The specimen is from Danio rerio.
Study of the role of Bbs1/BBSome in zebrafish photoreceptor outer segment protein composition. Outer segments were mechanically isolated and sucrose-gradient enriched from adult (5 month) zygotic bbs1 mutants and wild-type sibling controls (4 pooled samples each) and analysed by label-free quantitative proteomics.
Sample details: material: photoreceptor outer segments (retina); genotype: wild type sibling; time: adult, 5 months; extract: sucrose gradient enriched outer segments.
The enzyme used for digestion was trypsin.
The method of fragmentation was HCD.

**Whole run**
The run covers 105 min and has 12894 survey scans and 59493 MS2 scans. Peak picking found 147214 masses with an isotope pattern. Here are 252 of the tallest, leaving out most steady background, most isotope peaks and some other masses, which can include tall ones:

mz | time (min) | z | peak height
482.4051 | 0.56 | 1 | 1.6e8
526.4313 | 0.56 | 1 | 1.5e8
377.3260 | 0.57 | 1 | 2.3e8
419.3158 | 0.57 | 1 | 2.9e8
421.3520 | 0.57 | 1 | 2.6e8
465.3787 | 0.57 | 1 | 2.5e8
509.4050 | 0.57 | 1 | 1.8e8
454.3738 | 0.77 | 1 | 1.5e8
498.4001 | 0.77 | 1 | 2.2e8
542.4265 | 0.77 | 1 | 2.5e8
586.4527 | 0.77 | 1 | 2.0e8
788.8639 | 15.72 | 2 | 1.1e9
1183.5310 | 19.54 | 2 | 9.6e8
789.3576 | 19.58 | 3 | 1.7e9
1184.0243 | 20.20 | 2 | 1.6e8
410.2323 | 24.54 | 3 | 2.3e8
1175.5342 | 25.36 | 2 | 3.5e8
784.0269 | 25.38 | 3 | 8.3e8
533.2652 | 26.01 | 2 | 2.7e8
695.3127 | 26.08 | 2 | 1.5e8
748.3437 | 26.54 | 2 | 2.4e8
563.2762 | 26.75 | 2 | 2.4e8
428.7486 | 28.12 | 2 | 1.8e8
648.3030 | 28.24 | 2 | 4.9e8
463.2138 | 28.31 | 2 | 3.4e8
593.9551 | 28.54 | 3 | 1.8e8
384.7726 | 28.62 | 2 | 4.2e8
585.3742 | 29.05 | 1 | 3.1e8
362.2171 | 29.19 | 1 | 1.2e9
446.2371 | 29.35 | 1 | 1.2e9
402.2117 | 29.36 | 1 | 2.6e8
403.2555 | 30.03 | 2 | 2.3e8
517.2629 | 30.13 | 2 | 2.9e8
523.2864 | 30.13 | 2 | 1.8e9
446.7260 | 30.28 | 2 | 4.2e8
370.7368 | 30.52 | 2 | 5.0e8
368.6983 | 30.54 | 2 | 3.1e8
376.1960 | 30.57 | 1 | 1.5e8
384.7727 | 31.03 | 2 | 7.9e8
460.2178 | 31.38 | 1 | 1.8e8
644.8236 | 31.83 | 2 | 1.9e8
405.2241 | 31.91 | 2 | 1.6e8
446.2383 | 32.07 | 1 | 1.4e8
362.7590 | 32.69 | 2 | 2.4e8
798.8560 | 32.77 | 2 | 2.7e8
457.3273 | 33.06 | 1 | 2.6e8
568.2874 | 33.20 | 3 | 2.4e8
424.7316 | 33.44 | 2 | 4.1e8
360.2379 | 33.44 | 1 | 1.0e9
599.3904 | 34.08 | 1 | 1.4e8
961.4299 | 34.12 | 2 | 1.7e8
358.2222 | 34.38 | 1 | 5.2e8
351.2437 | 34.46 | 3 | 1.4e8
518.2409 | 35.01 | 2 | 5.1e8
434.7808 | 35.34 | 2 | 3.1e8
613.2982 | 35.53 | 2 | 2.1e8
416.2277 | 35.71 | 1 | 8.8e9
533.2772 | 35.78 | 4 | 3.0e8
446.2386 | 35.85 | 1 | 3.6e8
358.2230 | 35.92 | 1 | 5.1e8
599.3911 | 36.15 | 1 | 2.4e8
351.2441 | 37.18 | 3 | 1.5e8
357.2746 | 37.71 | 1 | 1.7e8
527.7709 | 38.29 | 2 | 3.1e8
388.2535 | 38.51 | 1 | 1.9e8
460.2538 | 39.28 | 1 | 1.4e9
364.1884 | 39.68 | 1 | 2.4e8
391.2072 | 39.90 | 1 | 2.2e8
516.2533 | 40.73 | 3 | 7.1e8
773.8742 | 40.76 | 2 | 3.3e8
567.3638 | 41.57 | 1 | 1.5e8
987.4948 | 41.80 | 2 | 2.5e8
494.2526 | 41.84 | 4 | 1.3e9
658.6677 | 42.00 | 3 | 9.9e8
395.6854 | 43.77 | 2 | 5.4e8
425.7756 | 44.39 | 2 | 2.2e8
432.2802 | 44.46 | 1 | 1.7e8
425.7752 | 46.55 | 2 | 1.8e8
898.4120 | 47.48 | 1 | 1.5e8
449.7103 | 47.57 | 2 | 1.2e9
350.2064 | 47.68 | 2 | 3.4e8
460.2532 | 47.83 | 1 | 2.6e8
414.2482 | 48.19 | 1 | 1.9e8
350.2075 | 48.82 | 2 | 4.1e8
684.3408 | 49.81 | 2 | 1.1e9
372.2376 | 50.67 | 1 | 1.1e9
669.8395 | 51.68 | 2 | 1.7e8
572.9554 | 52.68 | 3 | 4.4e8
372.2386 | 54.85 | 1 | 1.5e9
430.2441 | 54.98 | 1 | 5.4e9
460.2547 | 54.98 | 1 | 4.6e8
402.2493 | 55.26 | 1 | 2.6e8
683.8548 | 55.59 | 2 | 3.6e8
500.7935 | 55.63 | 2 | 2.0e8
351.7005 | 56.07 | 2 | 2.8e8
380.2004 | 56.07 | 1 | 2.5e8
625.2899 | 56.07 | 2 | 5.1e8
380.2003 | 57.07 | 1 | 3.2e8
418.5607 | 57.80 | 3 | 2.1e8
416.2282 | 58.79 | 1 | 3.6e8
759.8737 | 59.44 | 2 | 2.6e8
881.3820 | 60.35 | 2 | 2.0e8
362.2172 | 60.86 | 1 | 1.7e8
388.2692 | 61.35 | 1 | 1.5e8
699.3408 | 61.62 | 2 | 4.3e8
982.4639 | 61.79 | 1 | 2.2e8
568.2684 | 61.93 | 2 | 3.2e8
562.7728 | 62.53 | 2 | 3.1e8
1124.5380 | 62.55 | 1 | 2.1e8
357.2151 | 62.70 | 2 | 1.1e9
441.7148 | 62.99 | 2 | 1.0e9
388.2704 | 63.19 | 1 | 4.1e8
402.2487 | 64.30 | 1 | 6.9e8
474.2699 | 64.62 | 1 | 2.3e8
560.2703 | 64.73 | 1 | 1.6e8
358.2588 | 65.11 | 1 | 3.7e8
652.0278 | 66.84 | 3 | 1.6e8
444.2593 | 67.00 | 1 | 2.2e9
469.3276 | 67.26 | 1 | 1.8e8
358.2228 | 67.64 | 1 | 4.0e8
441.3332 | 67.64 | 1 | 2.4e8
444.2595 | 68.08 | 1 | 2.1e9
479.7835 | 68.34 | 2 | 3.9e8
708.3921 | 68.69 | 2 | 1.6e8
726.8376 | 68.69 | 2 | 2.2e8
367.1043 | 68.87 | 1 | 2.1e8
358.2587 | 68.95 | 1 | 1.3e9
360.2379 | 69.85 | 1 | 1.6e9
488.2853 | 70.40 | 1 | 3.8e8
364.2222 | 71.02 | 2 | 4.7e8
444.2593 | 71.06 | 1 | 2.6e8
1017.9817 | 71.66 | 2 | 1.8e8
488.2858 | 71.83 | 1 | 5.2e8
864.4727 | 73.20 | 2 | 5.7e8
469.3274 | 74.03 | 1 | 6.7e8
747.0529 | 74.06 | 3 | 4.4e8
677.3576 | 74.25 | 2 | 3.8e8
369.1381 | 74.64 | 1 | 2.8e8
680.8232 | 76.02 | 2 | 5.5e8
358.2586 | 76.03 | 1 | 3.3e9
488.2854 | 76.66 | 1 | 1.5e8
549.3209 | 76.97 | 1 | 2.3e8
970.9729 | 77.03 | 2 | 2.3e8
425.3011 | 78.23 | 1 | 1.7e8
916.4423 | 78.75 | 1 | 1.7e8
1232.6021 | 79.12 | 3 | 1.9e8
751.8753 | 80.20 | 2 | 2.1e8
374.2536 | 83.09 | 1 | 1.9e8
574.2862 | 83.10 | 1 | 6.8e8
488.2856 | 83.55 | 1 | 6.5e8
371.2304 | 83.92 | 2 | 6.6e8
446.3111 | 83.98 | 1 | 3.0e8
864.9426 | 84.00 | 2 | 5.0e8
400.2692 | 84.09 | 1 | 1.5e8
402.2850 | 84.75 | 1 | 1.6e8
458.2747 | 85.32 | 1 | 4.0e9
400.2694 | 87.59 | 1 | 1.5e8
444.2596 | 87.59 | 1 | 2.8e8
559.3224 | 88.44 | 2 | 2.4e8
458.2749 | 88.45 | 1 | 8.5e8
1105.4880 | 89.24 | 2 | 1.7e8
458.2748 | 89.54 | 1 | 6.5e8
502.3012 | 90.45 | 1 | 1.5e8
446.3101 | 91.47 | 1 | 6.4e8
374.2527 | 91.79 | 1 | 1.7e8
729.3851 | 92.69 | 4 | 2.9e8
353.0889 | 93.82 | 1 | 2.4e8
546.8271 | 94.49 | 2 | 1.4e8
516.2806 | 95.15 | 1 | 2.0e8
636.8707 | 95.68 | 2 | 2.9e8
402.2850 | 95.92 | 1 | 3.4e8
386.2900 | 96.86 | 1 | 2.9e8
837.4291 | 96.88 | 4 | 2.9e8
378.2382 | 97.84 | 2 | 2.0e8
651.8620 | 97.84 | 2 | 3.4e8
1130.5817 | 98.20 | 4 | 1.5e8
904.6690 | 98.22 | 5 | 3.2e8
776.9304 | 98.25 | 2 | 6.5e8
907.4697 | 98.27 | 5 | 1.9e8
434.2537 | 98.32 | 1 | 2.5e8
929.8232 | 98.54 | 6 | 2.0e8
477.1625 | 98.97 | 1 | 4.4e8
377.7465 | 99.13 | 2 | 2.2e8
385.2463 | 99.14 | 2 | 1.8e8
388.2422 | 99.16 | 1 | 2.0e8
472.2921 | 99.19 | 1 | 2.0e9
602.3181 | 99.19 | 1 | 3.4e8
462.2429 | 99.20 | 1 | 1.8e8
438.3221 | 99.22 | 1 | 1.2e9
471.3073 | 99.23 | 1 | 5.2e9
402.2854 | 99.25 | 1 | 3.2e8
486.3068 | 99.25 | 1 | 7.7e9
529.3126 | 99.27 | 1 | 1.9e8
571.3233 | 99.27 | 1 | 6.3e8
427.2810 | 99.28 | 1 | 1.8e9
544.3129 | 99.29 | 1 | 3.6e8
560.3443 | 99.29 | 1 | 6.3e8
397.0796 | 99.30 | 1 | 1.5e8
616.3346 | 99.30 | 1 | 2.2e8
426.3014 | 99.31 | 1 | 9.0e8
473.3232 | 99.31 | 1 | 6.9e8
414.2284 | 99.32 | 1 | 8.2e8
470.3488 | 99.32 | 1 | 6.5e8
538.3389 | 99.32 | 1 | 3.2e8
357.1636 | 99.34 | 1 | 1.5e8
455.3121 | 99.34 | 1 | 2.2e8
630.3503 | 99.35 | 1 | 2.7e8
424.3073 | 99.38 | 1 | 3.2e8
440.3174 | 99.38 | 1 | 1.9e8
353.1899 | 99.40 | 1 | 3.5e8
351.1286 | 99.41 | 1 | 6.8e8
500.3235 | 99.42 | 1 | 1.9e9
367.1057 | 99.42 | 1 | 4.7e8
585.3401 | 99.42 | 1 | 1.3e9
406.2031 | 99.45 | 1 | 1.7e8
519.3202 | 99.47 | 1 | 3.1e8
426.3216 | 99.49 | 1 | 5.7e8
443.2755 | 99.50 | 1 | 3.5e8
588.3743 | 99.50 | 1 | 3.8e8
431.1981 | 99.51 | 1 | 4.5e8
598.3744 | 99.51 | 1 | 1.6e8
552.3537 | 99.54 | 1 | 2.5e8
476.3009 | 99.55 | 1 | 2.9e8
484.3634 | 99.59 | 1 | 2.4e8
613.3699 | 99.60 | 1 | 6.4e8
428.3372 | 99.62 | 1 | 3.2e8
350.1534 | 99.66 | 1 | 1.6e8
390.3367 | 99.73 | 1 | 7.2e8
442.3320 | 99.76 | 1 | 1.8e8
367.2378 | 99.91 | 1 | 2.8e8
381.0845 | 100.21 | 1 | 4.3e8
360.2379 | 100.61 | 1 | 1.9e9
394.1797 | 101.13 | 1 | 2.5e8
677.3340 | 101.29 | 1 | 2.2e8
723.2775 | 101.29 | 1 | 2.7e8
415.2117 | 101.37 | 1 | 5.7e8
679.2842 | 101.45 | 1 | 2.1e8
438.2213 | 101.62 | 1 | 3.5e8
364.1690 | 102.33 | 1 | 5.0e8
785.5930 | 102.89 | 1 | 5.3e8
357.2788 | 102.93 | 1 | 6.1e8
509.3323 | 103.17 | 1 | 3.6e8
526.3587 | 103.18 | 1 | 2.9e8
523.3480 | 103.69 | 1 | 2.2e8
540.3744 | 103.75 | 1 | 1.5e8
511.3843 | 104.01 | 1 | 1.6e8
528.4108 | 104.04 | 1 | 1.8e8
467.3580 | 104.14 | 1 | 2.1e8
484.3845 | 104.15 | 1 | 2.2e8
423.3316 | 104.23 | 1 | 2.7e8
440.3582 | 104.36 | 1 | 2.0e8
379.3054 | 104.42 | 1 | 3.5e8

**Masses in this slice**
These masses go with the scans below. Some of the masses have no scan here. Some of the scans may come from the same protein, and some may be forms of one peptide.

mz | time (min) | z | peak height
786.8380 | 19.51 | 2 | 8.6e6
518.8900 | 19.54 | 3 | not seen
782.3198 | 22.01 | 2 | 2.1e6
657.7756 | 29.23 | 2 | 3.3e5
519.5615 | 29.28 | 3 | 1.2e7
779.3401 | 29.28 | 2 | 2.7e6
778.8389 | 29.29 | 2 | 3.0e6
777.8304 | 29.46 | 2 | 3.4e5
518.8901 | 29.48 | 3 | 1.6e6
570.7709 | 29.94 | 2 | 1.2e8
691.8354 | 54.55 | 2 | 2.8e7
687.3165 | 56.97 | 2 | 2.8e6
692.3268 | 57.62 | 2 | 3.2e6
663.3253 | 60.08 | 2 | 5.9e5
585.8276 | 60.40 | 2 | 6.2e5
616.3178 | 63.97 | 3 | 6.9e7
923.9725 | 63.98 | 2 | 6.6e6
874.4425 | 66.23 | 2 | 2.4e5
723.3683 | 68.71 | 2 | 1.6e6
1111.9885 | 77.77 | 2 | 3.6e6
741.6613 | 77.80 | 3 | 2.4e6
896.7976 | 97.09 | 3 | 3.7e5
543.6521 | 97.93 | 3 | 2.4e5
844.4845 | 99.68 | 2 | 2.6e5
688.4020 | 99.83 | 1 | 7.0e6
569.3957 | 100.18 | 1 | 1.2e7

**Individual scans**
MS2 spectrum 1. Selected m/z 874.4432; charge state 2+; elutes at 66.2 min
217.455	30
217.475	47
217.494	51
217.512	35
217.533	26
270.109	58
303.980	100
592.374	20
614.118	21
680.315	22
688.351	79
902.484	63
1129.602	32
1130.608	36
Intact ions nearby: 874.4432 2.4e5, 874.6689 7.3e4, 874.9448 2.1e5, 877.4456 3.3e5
Best candidate: PGDYSVQVTLPESEVK 0.90
Peak annotations: y6 (688.351); y8 (902.484); y10 (1129.602); b3 (270.109); y10 isotope (1130.608)

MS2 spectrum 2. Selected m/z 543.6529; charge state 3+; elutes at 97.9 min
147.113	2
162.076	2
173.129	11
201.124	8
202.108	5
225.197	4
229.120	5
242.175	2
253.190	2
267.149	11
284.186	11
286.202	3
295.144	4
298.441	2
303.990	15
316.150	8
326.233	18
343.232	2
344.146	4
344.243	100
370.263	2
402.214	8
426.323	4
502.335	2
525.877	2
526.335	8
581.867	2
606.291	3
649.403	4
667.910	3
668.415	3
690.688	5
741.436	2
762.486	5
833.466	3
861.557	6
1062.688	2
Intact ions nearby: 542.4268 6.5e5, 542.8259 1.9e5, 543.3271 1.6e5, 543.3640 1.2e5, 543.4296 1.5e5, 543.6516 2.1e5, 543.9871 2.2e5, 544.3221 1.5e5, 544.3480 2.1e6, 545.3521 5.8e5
Best candidate: FFATTSIVLFLNKK 0.90
Peak annotations: y1 (147.113); y4 (502.335); y5 (649.403); y6 (762.486); y7 (861.557); y10^2+ (581.867); y12^2+ (667.910); y13^2+ (741.436); b2 (295.144); a2 (267.149); y12^2+ isotope (668.415)

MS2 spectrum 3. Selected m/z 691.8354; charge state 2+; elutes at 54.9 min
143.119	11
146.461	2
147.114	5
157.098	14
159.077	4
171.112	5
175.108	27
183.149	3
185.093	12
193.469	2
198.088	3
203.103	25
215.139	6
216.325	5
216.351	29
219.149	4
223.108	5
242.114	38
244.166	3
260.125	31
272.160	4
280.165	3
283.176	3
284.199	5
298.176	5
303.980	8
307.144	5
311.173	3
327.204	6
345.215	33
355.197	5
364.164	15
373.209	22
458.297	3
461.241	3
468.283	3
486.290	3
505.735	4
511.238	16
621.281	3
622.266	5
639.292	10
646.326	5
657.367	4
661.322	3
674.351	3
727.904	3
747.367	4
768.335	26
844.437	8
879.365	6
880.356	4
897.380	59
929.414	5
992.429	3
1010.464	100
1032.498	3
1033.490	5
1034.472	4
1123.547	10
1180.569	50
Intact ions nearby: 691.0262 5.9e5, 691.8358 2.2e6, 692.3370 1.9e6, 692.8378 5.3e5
Best candidate: TTGIIEEQFGC(+57.02)K 0.99
Peak annotations: y1 (147.114); y2 (307.144); y3 (364.164); y4 (511.238); y5 (639.292); y6 (768.335); y7 (897.380); y8 (1010.464); y8^2+ (505.735); y9 (1123.547); y10 (1180.569); b2 (203.103); b3 (260.125); b4 (373.209); b5 (486.290); y5-NH3 (622.266); y7-H2O (879.365); y7-NH3 (880.356); b2-H2O (185.093); b3-H2O (242.114); b4-H2O (355.197); b5-H2O (468.283); a2 (175.108); a4 (345.215); a5 (458.297); internal GI-CO (143.119); internal TG (159.077); internal GI (171.112); internal TGI (272.160); internal GII (284.199)

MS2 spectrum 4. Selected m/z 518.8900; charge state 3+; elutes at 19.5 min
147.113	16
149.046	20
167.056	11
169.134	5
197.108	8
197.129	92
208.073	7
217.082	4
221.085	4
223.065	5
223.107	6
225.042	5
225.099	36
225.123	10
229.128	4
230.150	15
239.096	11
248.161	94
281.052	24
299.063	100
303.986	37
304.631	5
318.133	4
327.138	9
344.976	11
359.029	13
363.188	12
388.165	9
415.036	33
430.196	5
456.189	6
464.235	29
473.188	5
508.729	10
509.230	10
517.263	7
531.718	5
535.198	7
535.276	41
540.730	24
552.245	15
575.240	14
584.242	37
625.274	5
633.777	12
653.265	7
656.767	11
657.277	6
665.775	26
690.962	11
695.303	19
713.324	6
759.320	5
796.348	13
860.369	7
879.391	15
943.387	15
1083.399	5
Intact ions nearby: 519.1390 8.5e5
Best candidate: no peptide assigned

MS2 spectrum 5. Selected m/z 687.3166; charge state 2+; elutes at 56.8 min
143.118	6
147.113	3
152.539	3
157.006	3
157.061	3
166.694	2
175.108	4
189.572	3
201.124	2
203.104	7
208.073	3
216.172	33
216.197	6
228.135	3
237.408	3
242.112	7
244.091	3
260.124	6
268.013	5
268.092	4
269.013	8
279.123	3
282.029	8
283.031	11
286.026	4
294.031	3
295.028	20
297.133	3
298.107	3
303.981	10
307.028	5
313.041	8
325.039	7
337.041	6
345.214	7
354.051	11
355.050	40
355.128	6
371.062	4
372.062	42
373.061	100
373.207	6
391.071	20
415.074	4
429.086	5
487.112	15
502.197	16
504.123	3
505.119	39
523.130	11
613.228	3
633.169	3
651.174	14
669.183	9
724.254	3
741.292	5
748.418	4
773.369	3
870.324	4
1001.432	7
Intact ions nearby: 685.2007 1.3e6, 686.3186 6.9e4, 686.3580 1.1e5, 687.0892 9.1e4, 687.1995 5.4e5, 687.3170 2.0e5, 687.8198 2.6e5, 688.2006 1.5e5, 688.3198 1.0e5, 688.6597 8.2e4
Best candidate: TTGIIEEQFGC(+47.98)K 0.35
Peak annotations: y1 (147.113); y2 (298.107); y3 (355.128); y4 (502.197); y8 (1001.432); b2 (203.104); b3 (260.124); b4 (373.207); y5-NH3 (613.228); y6-H2O (741.292); y7-H2O (870.324); b3-H2O (242.112); a2 (175.108); a4 (345.214)

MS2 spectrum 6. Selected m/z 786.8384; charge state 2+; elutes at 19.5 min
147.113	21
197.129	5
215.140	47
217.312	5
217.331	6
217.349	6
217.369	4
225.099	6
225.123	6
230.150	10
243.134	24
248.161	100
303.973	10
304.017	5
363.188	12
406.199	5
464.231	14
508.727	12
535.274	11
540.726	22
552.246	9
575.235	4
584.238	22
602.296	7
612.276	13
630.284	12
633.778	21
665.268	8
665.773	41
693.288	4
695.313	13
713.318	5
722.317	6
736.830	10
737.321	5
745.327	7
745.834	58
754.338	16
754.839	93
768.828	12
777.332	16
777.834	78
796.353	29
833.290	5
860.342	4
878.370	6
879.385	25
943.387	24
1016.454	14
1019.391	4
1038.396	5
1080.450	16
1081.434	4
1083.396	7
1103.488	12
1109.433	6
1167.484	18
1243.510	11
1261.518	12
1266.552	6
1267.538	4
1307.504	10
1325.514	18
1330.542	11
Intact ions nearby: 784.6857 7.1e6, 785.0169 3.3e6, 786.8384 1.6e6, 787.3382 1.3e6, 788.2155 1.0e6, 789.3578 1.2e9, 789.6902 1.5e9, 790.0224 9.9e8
Best candidate: EIYSHM(+15.99)TC(+57.02)ATDTK 0.99
Peak annotations: y1 (147.113); y2 (248.161); y3 (363.188); y4 (464.231); y5 (535.274); y6 (695.313); y7 (796.353); y8 (943.387); y9 (1080.450); y9^2+ (540.726); y10 (1167.484); y10^2+ (584.238); y11 (1330.542); y11^2+ (665.773); y12^2+ (722.317); b2 (243.134); b3 (406.199); b5 (630.284); b6 (777.332); b7 (878.370); b8 (1038.396); b9 (1109.433); b11 (1325.514); y2-H2O (230.150); y8-CH4SO (879.385); y9-CH4SO (1016.454); y9-CH4SO^2+ (508.727); y10-CH4SO^2+ (552.246); y10-H2O^2+ (575.235); y11-CH4SO (1266.552); y11-CH4SO^2+ (633.778); y12-H2O^2+ (713.318); b2-H2O (225.123); b5-H2O (612.276); b11-CH4SO (1261.518); b11-H2O (1307.504); a2 (215.140); a5 (602.296); precursor-CH4SO^2+ (754.839); precursor-H2O^2+ (777.834); internal SH (225.099)

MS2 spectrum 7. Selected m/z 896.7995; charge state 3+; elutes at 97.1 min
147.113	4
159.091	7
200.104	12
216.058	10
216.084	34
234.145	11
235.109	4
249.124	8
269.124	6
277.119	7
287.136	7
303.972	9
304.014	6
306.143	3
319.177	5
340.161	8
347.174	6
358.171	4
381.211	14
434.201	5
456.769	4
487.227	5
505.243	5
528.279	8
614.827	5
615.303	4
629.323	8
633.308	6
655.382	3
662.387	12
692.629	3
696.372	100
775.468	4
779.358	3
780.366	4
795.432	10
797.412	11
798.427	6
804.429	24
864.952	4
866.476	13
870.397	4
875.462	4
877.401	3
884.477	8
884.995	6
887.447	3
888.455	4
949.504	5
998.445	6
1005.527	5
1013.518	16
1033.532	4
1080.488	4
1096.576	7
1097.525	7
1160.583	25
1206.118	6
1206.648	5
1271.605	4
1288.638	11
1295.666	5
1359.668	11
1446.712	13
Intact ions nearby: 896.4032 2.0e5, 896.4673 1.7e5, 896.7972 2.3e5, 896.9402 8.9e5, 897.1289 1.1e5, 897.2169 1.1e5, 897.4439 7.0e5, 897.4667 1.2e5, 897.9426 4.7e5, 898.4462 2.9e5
Best candidate: FEPSAQM(+15.99)ITVEEGQVLHIPITGFK with an M+1 precursor 0.75
Peak annotations: y1 (147.113); y6 (662.387); y7 (775.468); y8^2+ (456.769); y12^2+ (655.382); y16^2+ (884.477); y22^2+ (1206.118); y22^3+ (804.429); b2 (277.119); b18^2+ (1013.518); y18-H2O^2+ (1005.527); b21-NH3^2+ (1160.583); a2 (249.124)

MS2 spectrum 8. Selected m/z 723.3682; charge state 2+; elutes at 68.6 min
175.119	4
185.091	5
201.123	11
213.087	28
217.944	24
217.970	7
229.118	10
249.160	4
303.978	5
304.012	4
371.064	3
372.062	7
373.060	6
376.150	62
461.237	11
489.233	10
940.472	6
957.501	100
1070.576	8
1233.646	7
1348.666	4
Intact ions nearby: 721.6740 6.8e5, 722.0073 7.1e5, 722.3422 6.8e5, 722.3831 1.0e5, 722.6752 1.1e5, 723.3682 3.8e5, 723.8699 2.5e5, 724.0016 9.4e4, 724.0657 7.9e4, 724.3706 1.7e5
Best candidate: PDYLPTEQDVLR 0.90
Peak annotations: y1 (175.119); y8 (957.501); y9 (1070.576); y10 (1233.646); y11 (1348.666); b2 (213.087); b3 (376.150); b4 (489.233); y8-NH3 (940.472); a2 (185.091); a4 (461.237)

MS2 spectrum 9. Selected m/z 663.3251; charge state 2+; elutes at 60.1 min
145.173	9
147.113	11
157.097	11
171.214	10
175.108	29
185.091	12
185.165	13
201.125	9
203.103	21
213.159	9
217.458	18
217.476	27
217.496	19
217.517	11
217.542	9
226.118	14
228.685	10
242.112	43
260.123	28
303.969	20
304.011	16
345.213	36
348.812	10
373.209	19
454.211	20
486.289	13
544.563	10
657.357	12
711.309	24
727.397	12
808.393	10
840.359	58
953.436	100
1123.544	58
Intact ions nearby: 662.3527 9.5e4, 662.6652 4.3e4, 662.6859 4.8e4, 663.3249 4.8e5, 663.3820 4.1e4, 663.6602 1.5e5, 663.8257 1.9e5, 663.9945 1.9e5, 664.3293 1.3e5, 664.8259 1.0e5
Compared with scan 3, the neutral mass is about 57.02 Da lighter. The peaks in common include scan 3's b2, b3, b4, b5 and y1. Shifted by that mass: scan 3's y4 to 454.211, y6 to 711.309, y7 to 840.359, y8 to 953.436, y10 to 1123.544.
Best candidate: TTGIIEEQFGCK 0.99
Peak annotations: y1 (147.113); y4 (454.211); y6 (711.309); y7 (840.359); y8 (953.436); y10 (1123.544); b2 (203.103); b3 (260.123); b4 (373.209); b5 (486.289); b2-H2O (185.091); b3-H2O (242.112); a2 (175.108); a4 (345.213)

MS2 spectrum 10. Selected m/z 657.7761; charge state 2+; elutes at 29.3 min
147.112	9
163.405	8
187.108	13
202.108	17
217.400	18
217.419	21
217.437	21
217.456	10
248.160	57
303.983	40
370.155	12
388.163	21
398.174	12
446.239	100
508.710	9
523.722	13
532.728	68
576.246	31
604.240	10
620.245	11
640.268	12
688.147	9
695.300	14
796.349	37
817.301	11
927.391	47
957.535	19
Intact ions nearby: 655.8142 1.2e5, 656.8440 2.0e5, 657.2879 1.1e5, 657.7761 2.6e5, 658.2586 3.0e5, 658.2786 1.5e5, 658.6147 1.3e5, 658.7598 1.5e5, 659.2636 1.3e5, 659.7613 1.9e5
Relative to scan 6, this peptide measures about 258.12 Da lighter. Shared peaks include scan 6's y1, y2, y6 and y7. Moved by the same mass: scan 6's b7 to 620.245 (b5 here).
Best candidate: YSHMTC(+57.02)ATDTK 0.99
Peak annotations: y1 (147.112); y2 (248.160); y6 (695.300); y7 (796.349); y8 (927.391); y9^2+ (532.728); y10^2+ (576.246); b3 (388.163); b5 (620.245); y9-H2O^2+ (523.722); b3-H2O (370.155)

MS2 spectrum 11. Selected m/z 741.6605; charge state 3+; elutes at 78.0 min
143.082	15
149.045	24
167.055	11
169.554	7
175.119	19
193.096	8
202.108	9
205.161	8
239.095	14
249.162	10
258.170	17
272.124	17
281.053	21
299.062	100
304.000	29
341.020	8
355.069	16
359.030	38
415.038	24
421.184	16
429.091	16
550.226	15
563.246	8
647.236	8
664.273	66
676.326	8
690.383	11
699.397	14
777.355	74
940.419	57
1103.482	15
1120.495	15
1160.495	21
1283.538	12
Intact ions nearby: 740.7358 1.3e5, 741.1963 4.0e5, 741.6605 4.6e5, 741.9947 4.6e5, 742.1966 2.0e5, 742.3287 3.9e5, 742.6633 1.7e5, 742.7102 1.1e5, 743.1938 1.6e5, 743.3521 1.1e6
Best candidate: AAEYQLNDSAGYYLNEMDR 0.99
Peak annotations: y1 (175.119); y3 (421.184); y4 (550.226); y5 (664.273); y6 (777.355); y7 (940.419); y8 (1103.482); y9 (1160.495); b2 (143.082); b3 (272.124); b5 (563.246); b6 (676.326); b11 (1120.495); b12 (1283.538); y5-NH3 (647.236)

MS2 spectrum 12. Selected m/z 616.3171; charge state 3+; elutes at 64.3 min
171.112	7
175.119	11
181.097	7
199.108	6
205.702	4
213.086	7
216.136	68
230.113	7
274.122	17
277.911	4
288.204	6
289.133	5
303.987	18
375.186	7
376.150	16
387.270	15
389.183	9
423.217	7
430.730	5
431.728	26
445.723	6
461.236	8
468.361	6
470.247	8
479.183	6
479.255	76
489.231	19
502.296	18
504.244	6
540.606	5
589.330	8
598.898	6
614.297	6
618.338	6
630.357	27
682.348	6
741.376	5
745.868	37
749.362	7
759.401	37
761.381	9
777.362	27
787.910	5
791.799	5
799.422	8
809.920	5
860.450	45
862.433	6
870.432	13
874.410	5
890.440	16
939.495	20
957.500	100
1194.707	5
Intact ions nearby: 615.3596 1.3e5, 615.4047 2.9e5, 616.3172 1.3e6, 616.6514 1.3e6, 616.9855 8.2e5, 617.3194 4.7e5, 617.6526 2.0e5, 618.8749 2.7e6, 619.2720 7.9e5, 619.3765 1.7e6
Compared with scan 8, the neutral mass is about 401.21 Da heavier. Shared peaks include scan 8's y1 and y8. Moved by the same mass: that scan's b2 to 614.297 (b5 here), b3 to 777.362 (b6 here), b4 to 890.440 (b7 here).
Best candidate: IC(+57.02)KPDYLPTEQDVLR 0.99
Peak annotations: y1 (175.119); y2 (288.204); y3 (387.270); y4 (502.296); y5 (630.357); y6 (759.401); y7 (860.450); y7^2+ (430.730); y8 (957.500); y8^2+ (479.255); b2 (274.122); b5 (614.297); b6 (777.362); b6^2+ (389.183); b7 (890.440); b7^2+ (445.723); y8-H2O (939.495); y8-H2O^2+ (470.247); a6 (749.362); internal PT-CO (171.112); internal PT-H2O (181.097); internal PT (199.108); internal PD (213.086); internal C(+57.02)K (289.133); internal PDY (376.150); internal PDYL (489.231); internal KPDY (504.244)

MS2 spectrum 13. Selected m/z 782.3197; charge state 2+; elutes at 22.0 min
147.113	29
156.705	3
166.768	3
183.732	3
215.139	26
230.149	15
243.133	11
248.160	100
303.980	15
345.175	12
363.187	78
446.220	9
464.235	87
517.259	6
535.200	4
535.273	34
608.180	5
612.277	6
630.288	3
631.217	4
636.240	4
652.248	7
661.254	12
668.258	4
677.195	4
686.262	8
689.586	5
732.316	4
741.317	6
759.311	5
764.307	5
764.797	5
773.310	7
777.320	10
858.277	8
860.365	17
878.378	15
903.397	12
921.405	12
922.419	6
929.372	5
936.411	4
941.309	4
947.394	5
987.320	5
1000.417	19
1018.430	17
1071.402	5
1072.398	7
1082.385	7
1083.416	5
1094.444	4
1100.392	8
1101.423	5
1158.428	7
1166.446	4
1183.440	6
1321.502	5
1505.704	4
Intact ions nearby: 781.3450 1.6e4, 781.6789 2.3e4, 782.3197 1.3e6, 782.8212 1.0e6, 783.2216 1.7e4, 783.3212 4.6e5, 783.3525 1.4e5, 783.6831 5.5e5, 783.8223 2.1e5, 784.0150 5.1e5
Relative to scan 6, this peptide measures about 9.04 Da lighter. Shared peaks include that scan's b5, b6, b7, y1, y2, y3, y4 and y5. Shifted by that mass: scan 6's b9 to 1100.392, y6 to 686.262, y9 to 1071.402, y10 to 1158.428, y11 to 1321.502.
Best candidate: EIYSHM(+15.99)TC(+47.98)ATDTK 0.90
Peak annotations: y1 (147.113); y2 (248.160); y3 (363.187); y4 (464.235); y5 (535.273); y6 (686.262); y9 (1071.402); y10 (1158.428); y11 (1321.502); y11^2+ (661.254); b2 (243.133); b5 (630.288); b6 (777.320); b7 (878.378); b9 (1100.392); y2-H2O (230.149); y3-H2O (345.175); y4-H2O (446.220); y5-H2O (517.259); y6-H2O (668.258); y10-CH4SO (1094.444); y11-H2O^2+ (652.248); b5-H2O (612.277); b6-H2O (759.311); b7-H2O (860.365); b9-H2O (1082.385); b10-H2O (1183.440); a2 (215.139); precursor-H2O^2+ (773.310); internal YSHM(+15.99) (535.200); y9 isotope (1072.398)

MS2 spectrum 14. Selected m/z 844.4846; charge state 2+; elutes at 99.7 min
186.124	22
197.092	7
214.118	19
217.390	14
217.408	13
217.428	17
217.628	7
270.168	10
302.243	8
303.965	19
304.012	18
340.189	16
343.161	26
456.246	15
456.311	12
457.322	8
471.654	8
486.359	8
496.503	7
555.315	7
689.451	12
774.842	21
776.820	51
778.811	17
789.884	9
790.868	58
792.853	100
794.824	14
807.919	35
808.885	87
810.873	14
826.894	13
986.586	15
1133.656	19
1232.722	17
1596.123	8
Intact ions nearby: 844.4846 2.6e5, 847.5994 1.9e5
Best candidate: NVEIVFNAVTDIIIK 0.90
Peak annotations: y4 (486.359); y9 (986.586); y10 (1133.656); y11 (1232.722); b2 (214.118); b3 (343.161); b4 (456.246); b5 (555.315); b2-NH3 (197.092); a2 (186.124)

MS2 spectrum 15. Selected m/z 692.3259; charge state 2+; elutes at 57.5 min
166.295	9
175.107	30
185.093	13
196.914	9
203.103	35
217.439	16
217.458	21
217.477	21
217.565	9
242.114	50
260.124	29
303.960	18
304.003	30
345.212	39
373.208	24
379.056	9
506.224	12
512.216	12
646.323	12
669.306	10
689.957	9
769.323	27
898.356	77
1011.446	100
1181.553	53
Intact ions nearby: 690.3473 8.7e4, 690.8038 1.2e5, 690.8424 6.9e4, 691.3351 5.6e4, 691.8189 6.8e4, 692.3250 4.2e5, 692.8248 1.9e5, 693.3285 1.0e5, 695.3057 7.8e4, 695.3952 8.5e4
Compared with scan 3, the neutral mass is about 0.98 Da heavier. Recurring here: that scan's b2, b3 and b4. Moved by the same mass, divided by the ion's charge: that scan's y6 to 769.323, y7 to 898.356, y8 to 1011.446, y8^2+ to 506.224, y10 to 1181.553.
Best candidate: TTGIIEEQ(+0.98)FGC(+57.02)K 0.50
Peak annotations: y6 (769.323); y7 (898.356); y8 (1011.446); y8^2+ (506.224); y10 (1181.553); b2 (203.103); b3 (260.124); b4 (373.208); b2-H2O (185.093); b3-H2O (242.114); a2 (175.107); a4 (345.212)

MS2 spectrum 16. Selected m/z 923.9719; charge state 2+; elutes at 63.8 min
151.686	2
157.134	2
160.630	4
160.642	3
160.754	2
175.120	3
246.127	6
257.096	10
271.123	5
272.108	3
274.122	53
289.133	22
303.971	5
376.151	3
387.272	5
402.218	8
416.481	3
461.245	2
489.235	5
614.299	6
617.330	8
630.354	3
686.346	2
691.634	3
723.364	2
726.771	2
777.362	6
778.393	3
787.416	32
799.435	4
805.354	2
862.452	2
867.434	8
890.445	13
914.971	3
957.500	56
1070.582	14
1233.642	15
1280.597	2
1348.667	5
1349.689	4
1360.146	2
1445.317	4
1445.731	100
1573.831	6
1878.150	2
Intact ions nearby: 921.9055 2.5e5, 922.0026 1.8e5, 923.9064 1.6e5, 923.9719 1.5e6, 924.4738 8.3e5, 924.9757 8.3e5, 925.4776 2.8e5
Same neutral mass as scan 12, in a different charge state and at about the same time. The peaks in common include scan 12's b2, b5, b6, b7, y1, y3, y5 and y8.
Best candidate: IC(+57.02)KPDYLPTEQDVLR 0.99
Peak annotations: y1 (175.120); y3 (387.272); y5 (630.354); y8 (957.500); y9 (1070.582); y10 (1233.642); y10^2+ (617.330); y11 (1348.667); y12 (1445.731); y12^2+ (723.364); y13 (1573.831); y13^2+ (787.416); y14^2+ (867.434); b2 (274.122); b3 (402.218); b5 (614.299); b6 (777.362); b7 (890.445); a2 (246.127); a7 (862.452); precursor-H2O^2+ (914.971); internal C(+57.02)K (289.133); internal PDY (376.151); internal PDYL (489.235)

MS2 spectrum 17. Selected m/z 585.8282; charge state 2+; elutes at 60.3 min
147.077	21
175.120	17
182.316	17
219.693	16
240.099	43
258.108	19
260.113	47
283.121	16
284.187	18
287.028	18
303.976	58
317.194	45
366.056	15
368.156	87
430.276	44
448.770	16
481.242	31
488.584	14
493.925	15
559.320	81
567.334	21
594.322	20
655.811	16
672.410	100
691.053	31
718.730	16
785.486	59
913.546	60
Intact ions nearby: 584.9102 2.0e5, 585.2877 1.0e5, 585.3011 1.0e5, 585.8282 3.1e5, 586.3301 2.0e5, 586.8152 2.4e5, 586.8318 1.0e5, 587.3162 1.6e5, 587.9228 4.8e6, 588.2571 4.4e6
Best candidate: EQQLLEIAAR 0.99
Peak annotations: y1 (175.120); y3 (317.194); y4 (430.276); y5 (559.320); y6 (672.410); y7 (785.486); y8 (913.546); b2 (258.108); y8-NH3^2+ (448.770); b2-H2O (240.099); b3-H2O (368.156); b4-H2O (481.242); b5-H2O (594.322)

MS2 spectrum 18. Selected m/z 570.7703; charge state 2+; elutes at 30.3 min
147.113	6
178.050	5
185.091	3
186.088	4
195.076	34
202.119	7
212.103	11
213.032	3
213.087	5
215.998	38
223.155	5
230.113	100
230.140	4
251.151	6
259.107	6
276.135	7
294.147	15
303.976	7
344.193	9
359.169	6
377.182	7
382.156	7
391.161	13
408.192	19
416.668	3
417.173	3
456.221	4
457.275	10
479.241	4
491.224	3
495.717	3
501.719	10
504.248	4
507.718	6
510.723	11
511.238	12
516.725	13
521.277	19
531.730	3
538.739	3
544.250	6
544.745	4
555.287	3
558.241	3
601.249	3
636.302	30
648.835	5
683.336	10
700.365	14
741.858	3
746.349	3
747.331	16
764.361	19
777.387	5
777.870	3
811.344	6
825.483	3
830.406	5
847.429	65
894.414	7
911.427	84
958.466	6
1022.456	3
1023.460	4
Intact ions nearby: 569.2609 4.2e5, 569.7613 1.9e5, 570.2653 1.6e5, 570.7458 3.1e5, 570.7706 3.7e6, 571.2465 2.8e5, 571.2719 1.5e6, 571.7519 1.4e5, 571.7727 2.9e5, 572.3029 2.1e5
Best candidate: TQFQDLNM(+15.99)K 0.99
Peak annotations: y1 (147.113); y2 (294.147); y3 (408.192); y4 (521.277); y5 (636.302); y6 (764.361); y7 (911.427); y7^2+ (456.221); b2 (230.113); b3 (377.182); y3-CH4SO (344.193); y3-NH3 (391.161); y4-CH4SO (457.275); y4-NH3 (504.248); y6-CH4SO (700.365); y6-H2O (746.349); y6-NH3 (747.331); y7-CH4SO (847.429); y8-NH3 (1022.456); y8-H2O^2+ (511.238); b2-H2O (212.103); b2-NH3 (213.087); b3-H2O (359.169); a2 (202.119); internal QF (276.135); y8-NH3 isotope (1023.460)

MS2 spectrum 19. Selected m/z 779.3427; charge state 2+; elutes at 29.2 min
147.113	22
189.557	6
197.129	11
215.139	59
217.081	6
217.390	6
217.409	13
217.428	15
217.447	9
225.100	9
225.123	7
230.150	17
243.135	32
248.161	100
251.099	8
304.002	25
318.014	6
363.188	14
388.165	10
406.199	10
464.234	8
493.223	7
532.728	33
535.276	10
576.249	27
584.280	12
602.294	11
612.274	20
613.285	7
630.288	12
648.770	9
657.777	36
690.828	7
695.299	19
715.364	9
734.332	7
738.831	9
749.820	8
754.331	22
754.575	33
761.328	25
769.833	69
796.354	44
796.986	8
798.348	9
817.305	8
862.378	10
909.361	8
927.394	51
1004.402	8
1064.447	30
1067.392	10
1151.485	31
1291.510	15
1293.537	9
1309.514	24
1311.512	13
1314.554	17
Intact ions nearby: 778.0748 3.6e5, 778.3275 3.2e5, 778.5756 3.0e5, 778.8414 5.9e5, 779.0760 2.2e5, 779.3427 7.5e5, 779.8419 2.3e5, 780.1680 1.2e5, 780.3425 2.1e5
Best candidate: EIYSHMTC(+57.02)ATDTK with an M+1 precursor 0.99
Peak annotations: y1 (147.113); y2 (248.161); y3 (363.188); y4 (464.234); y5 (535.276); y6 (695.299); y7 (796.354); y8 (927.394); y9 (1064.447); y9^2+ (532.728); y10 (1151.485); y10^2+ (576.249); y11 (1314.554); y11^2+ (657.777); b2 (243.135); b3 (406.199); b4 (493.223); b5 (630.288); b6 (761.328); b7 (862.378); b11 (1309.514); y2-H2O (230.150); y11-H2O^2+ (648.770); b2-H2O (225.123); b5-H2O (612.274); b8-H2O (1004.402); b11-H2O (1291.510); a2 (215.139); a5 (602.294); precursor-H2O^2+ (769.833); internal TD (217.081); internal SH (225.100); internal YSH (388.165)

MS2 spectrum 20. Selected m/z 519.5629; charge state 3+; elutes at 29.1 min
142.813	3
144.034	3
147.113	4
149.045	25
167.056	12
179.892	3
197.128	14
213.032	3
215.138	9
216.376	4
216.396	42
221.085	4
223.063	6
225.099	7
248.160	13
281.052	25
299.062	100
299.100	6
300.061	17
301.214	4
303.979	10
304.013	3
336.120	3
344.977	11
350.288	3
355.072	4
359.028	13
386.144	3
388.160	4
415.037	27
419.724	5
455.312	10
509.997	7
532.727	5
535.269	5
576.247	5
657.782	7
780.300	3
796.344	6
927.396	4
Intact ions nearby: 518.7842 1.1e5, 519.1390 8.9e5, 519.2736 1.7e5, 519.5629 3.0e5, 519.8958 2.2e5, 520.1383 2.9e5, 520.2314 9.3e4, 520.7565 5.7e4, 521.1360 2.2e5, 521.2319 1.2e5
Relative to scan 6, the neutral mass is about 16.00 Da lighter. Recurring here: that scan's y1, y2, y5 and y7. Moved by the same mass, divided by the ion's charge: scan 6's y8 to 927.396, y9^2+ to 532.727, y10^2+ to 576.247, y11^2+ to 657.782.
Best candidate: EIYSHMTC(+57.02)ATDTK 0.90
Peak annotations: y1 (147.113); y2 (248.160); y5 (535.269); y7 (796.344); y8 (927.396); y9^2+ (532.727); y10^2+ (576.247); y11^2+ (657.782); a2 (215.138)

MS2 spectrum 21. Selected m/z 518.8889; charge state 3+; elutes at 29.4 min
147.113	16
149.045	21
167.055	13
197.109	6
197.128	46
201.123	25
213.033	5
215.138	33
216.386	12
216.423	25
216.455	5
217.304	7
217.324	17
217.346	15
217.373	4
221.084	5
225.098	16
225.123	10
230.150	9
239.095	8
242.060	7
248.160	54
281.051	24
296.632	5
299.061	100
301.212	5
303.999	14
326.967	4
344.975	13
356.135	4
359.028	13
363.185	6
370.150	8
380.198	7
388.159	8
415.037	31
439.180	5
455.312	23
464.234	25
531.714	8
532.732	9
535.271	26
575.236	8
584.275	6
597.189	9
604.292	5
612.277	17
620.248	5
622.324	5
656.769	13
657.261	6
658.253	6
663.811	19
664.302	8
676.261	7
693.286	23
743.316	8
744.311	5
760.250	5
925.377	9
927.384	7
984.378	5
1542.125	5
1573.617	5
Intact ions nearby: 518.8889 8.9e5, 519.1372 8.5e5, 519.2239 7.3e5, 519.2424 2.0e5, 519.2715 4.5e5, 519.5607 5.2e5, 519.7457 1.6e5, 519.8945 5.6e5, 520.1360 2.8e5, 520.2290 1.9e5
Relative to scan 6, the neutral mass is about 18.02 Da lighter. Shared peaks include scan 6's y1, y2, y3, y4 and y5. Shifted by that mass, divided by the ion's charge: that scan's y8 to 925.377, y9^2+ to 531.714, y10^2+ to 575.236, y11^2+ to 656.769.
Best candidate: EIYSHM(+15.99)T(-18.01)C(+57.02)ATDTK 0.85
Peak annotations: y1 (147.113); y2 (248.160); y3 (363.185); y4 (464.234); y5 (535.271); y8 (925.377); y9^2+ (531.714); y10^2+ (575.236); y11^2+ (656.769); y2-H2O (230.150); b2-H2O (225.123); b5-H2O (612.277); a2 (215.138); internal YSH-H2O (370.150); internal YSH (388.159)

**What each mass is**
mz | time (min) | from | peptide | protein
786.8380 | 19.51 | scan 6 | EIYSHM(+15.99)TC(+57.02)ATDTK | gnat2
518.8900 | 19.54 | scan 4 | not assigned | -
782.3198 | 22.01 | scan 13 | EIYSHM(+15.99)TC(+47.98)ATDTK | gnat2
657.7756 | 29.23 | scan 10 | YSHMTC(+57.02)ATDTK | gnat2
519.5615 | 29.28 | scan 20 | EIYSHMTC(+57.02)ATDTK | gnat2
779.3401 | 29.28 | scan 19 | EIYSHMTC(+57.02)ATDTK with an M+1 precursor | gnat2
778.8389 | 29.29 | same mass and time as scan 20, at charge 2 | EIYSHMTC(+57.02)ATDTK | gnat2
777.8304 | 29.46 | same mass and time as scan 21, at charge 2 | EIYSHM(+15.99)T(-18.01)C(+57.02)ATDTK | gnat2
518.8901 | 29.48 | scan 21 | EIYSHM(+15.99)T(-18.01)C(+57.02)ATDTK | gnat2
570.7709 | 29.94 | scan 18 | TQFQDLNM(+15.99)K | gnat2
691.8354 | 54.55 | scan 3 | TTGIIEEQFGC(+57.02)K | gnat2
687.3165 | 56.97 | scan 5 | TTGIIEEQFGC(+47.98)K (only a guess) | gnat2, if the peptide is right
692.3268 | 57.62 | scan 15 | TTGIIEEQ(+0.98)FGC(+57.02)K (uncertain) | gnat2, if the peptide is right
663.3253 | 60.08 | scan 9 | TTGIIEEQFGCK | gnat2
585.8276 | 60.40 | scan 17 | EQQLLEIAAR | nomo
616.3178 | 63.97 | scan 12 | IC(+57.02)KPDYLPTEQDVLR | gnat2
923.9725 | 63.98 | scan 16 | IC(+57.02)KPDYLPTEQDVLR | gnat2
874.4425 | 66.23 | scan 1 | PGDYSVQVTLPESEVK | nomo
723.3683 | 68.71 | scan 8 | PDYLPTEQDVLR | gnat2
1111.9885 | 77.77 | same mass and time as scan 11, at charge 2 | AAEYQLNDSAGYYLNEMDR | gnat2
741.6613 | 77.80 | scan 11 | AAEYQLNDSAGYYLNEMDR | gnat2
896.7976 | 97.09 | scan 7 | FEPSAQM(+15.99)ITVEEGQVLHIPITGFK with an M+1 precursor (uncertain) | nomo, if the peptide is right
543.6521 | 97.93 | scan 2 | FFATTSIVLFLNKK | gnat2
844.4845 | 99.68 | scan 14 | NVEIVFNAVTDIIIK | gnat2
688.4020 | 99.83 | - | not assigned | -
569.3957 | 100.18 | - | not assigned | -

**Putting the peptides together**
- Scans 1 and 17: 2 peptides of BOS complex subunit NOMO1 (nomo, X1WEJ6). These scans cover residues 451-466 and 700-709 of its 1208 residues. Scan 7 may belong here too.
- Scans 2, 3, 6, 8, 9, 10, 11, 12, 13, 14, 16, 18, 19, 20 and 21: 9 peptides of Guanine nucleotide-binding protein G(T) subunit alpha-2 isoform X1 (gnat2, A0AC58G638). These scans cover residues 143-176, 181-192, 258-271, 305-313 and 318-345 of its 354 residues. Scans 5 and 15 may belong here too.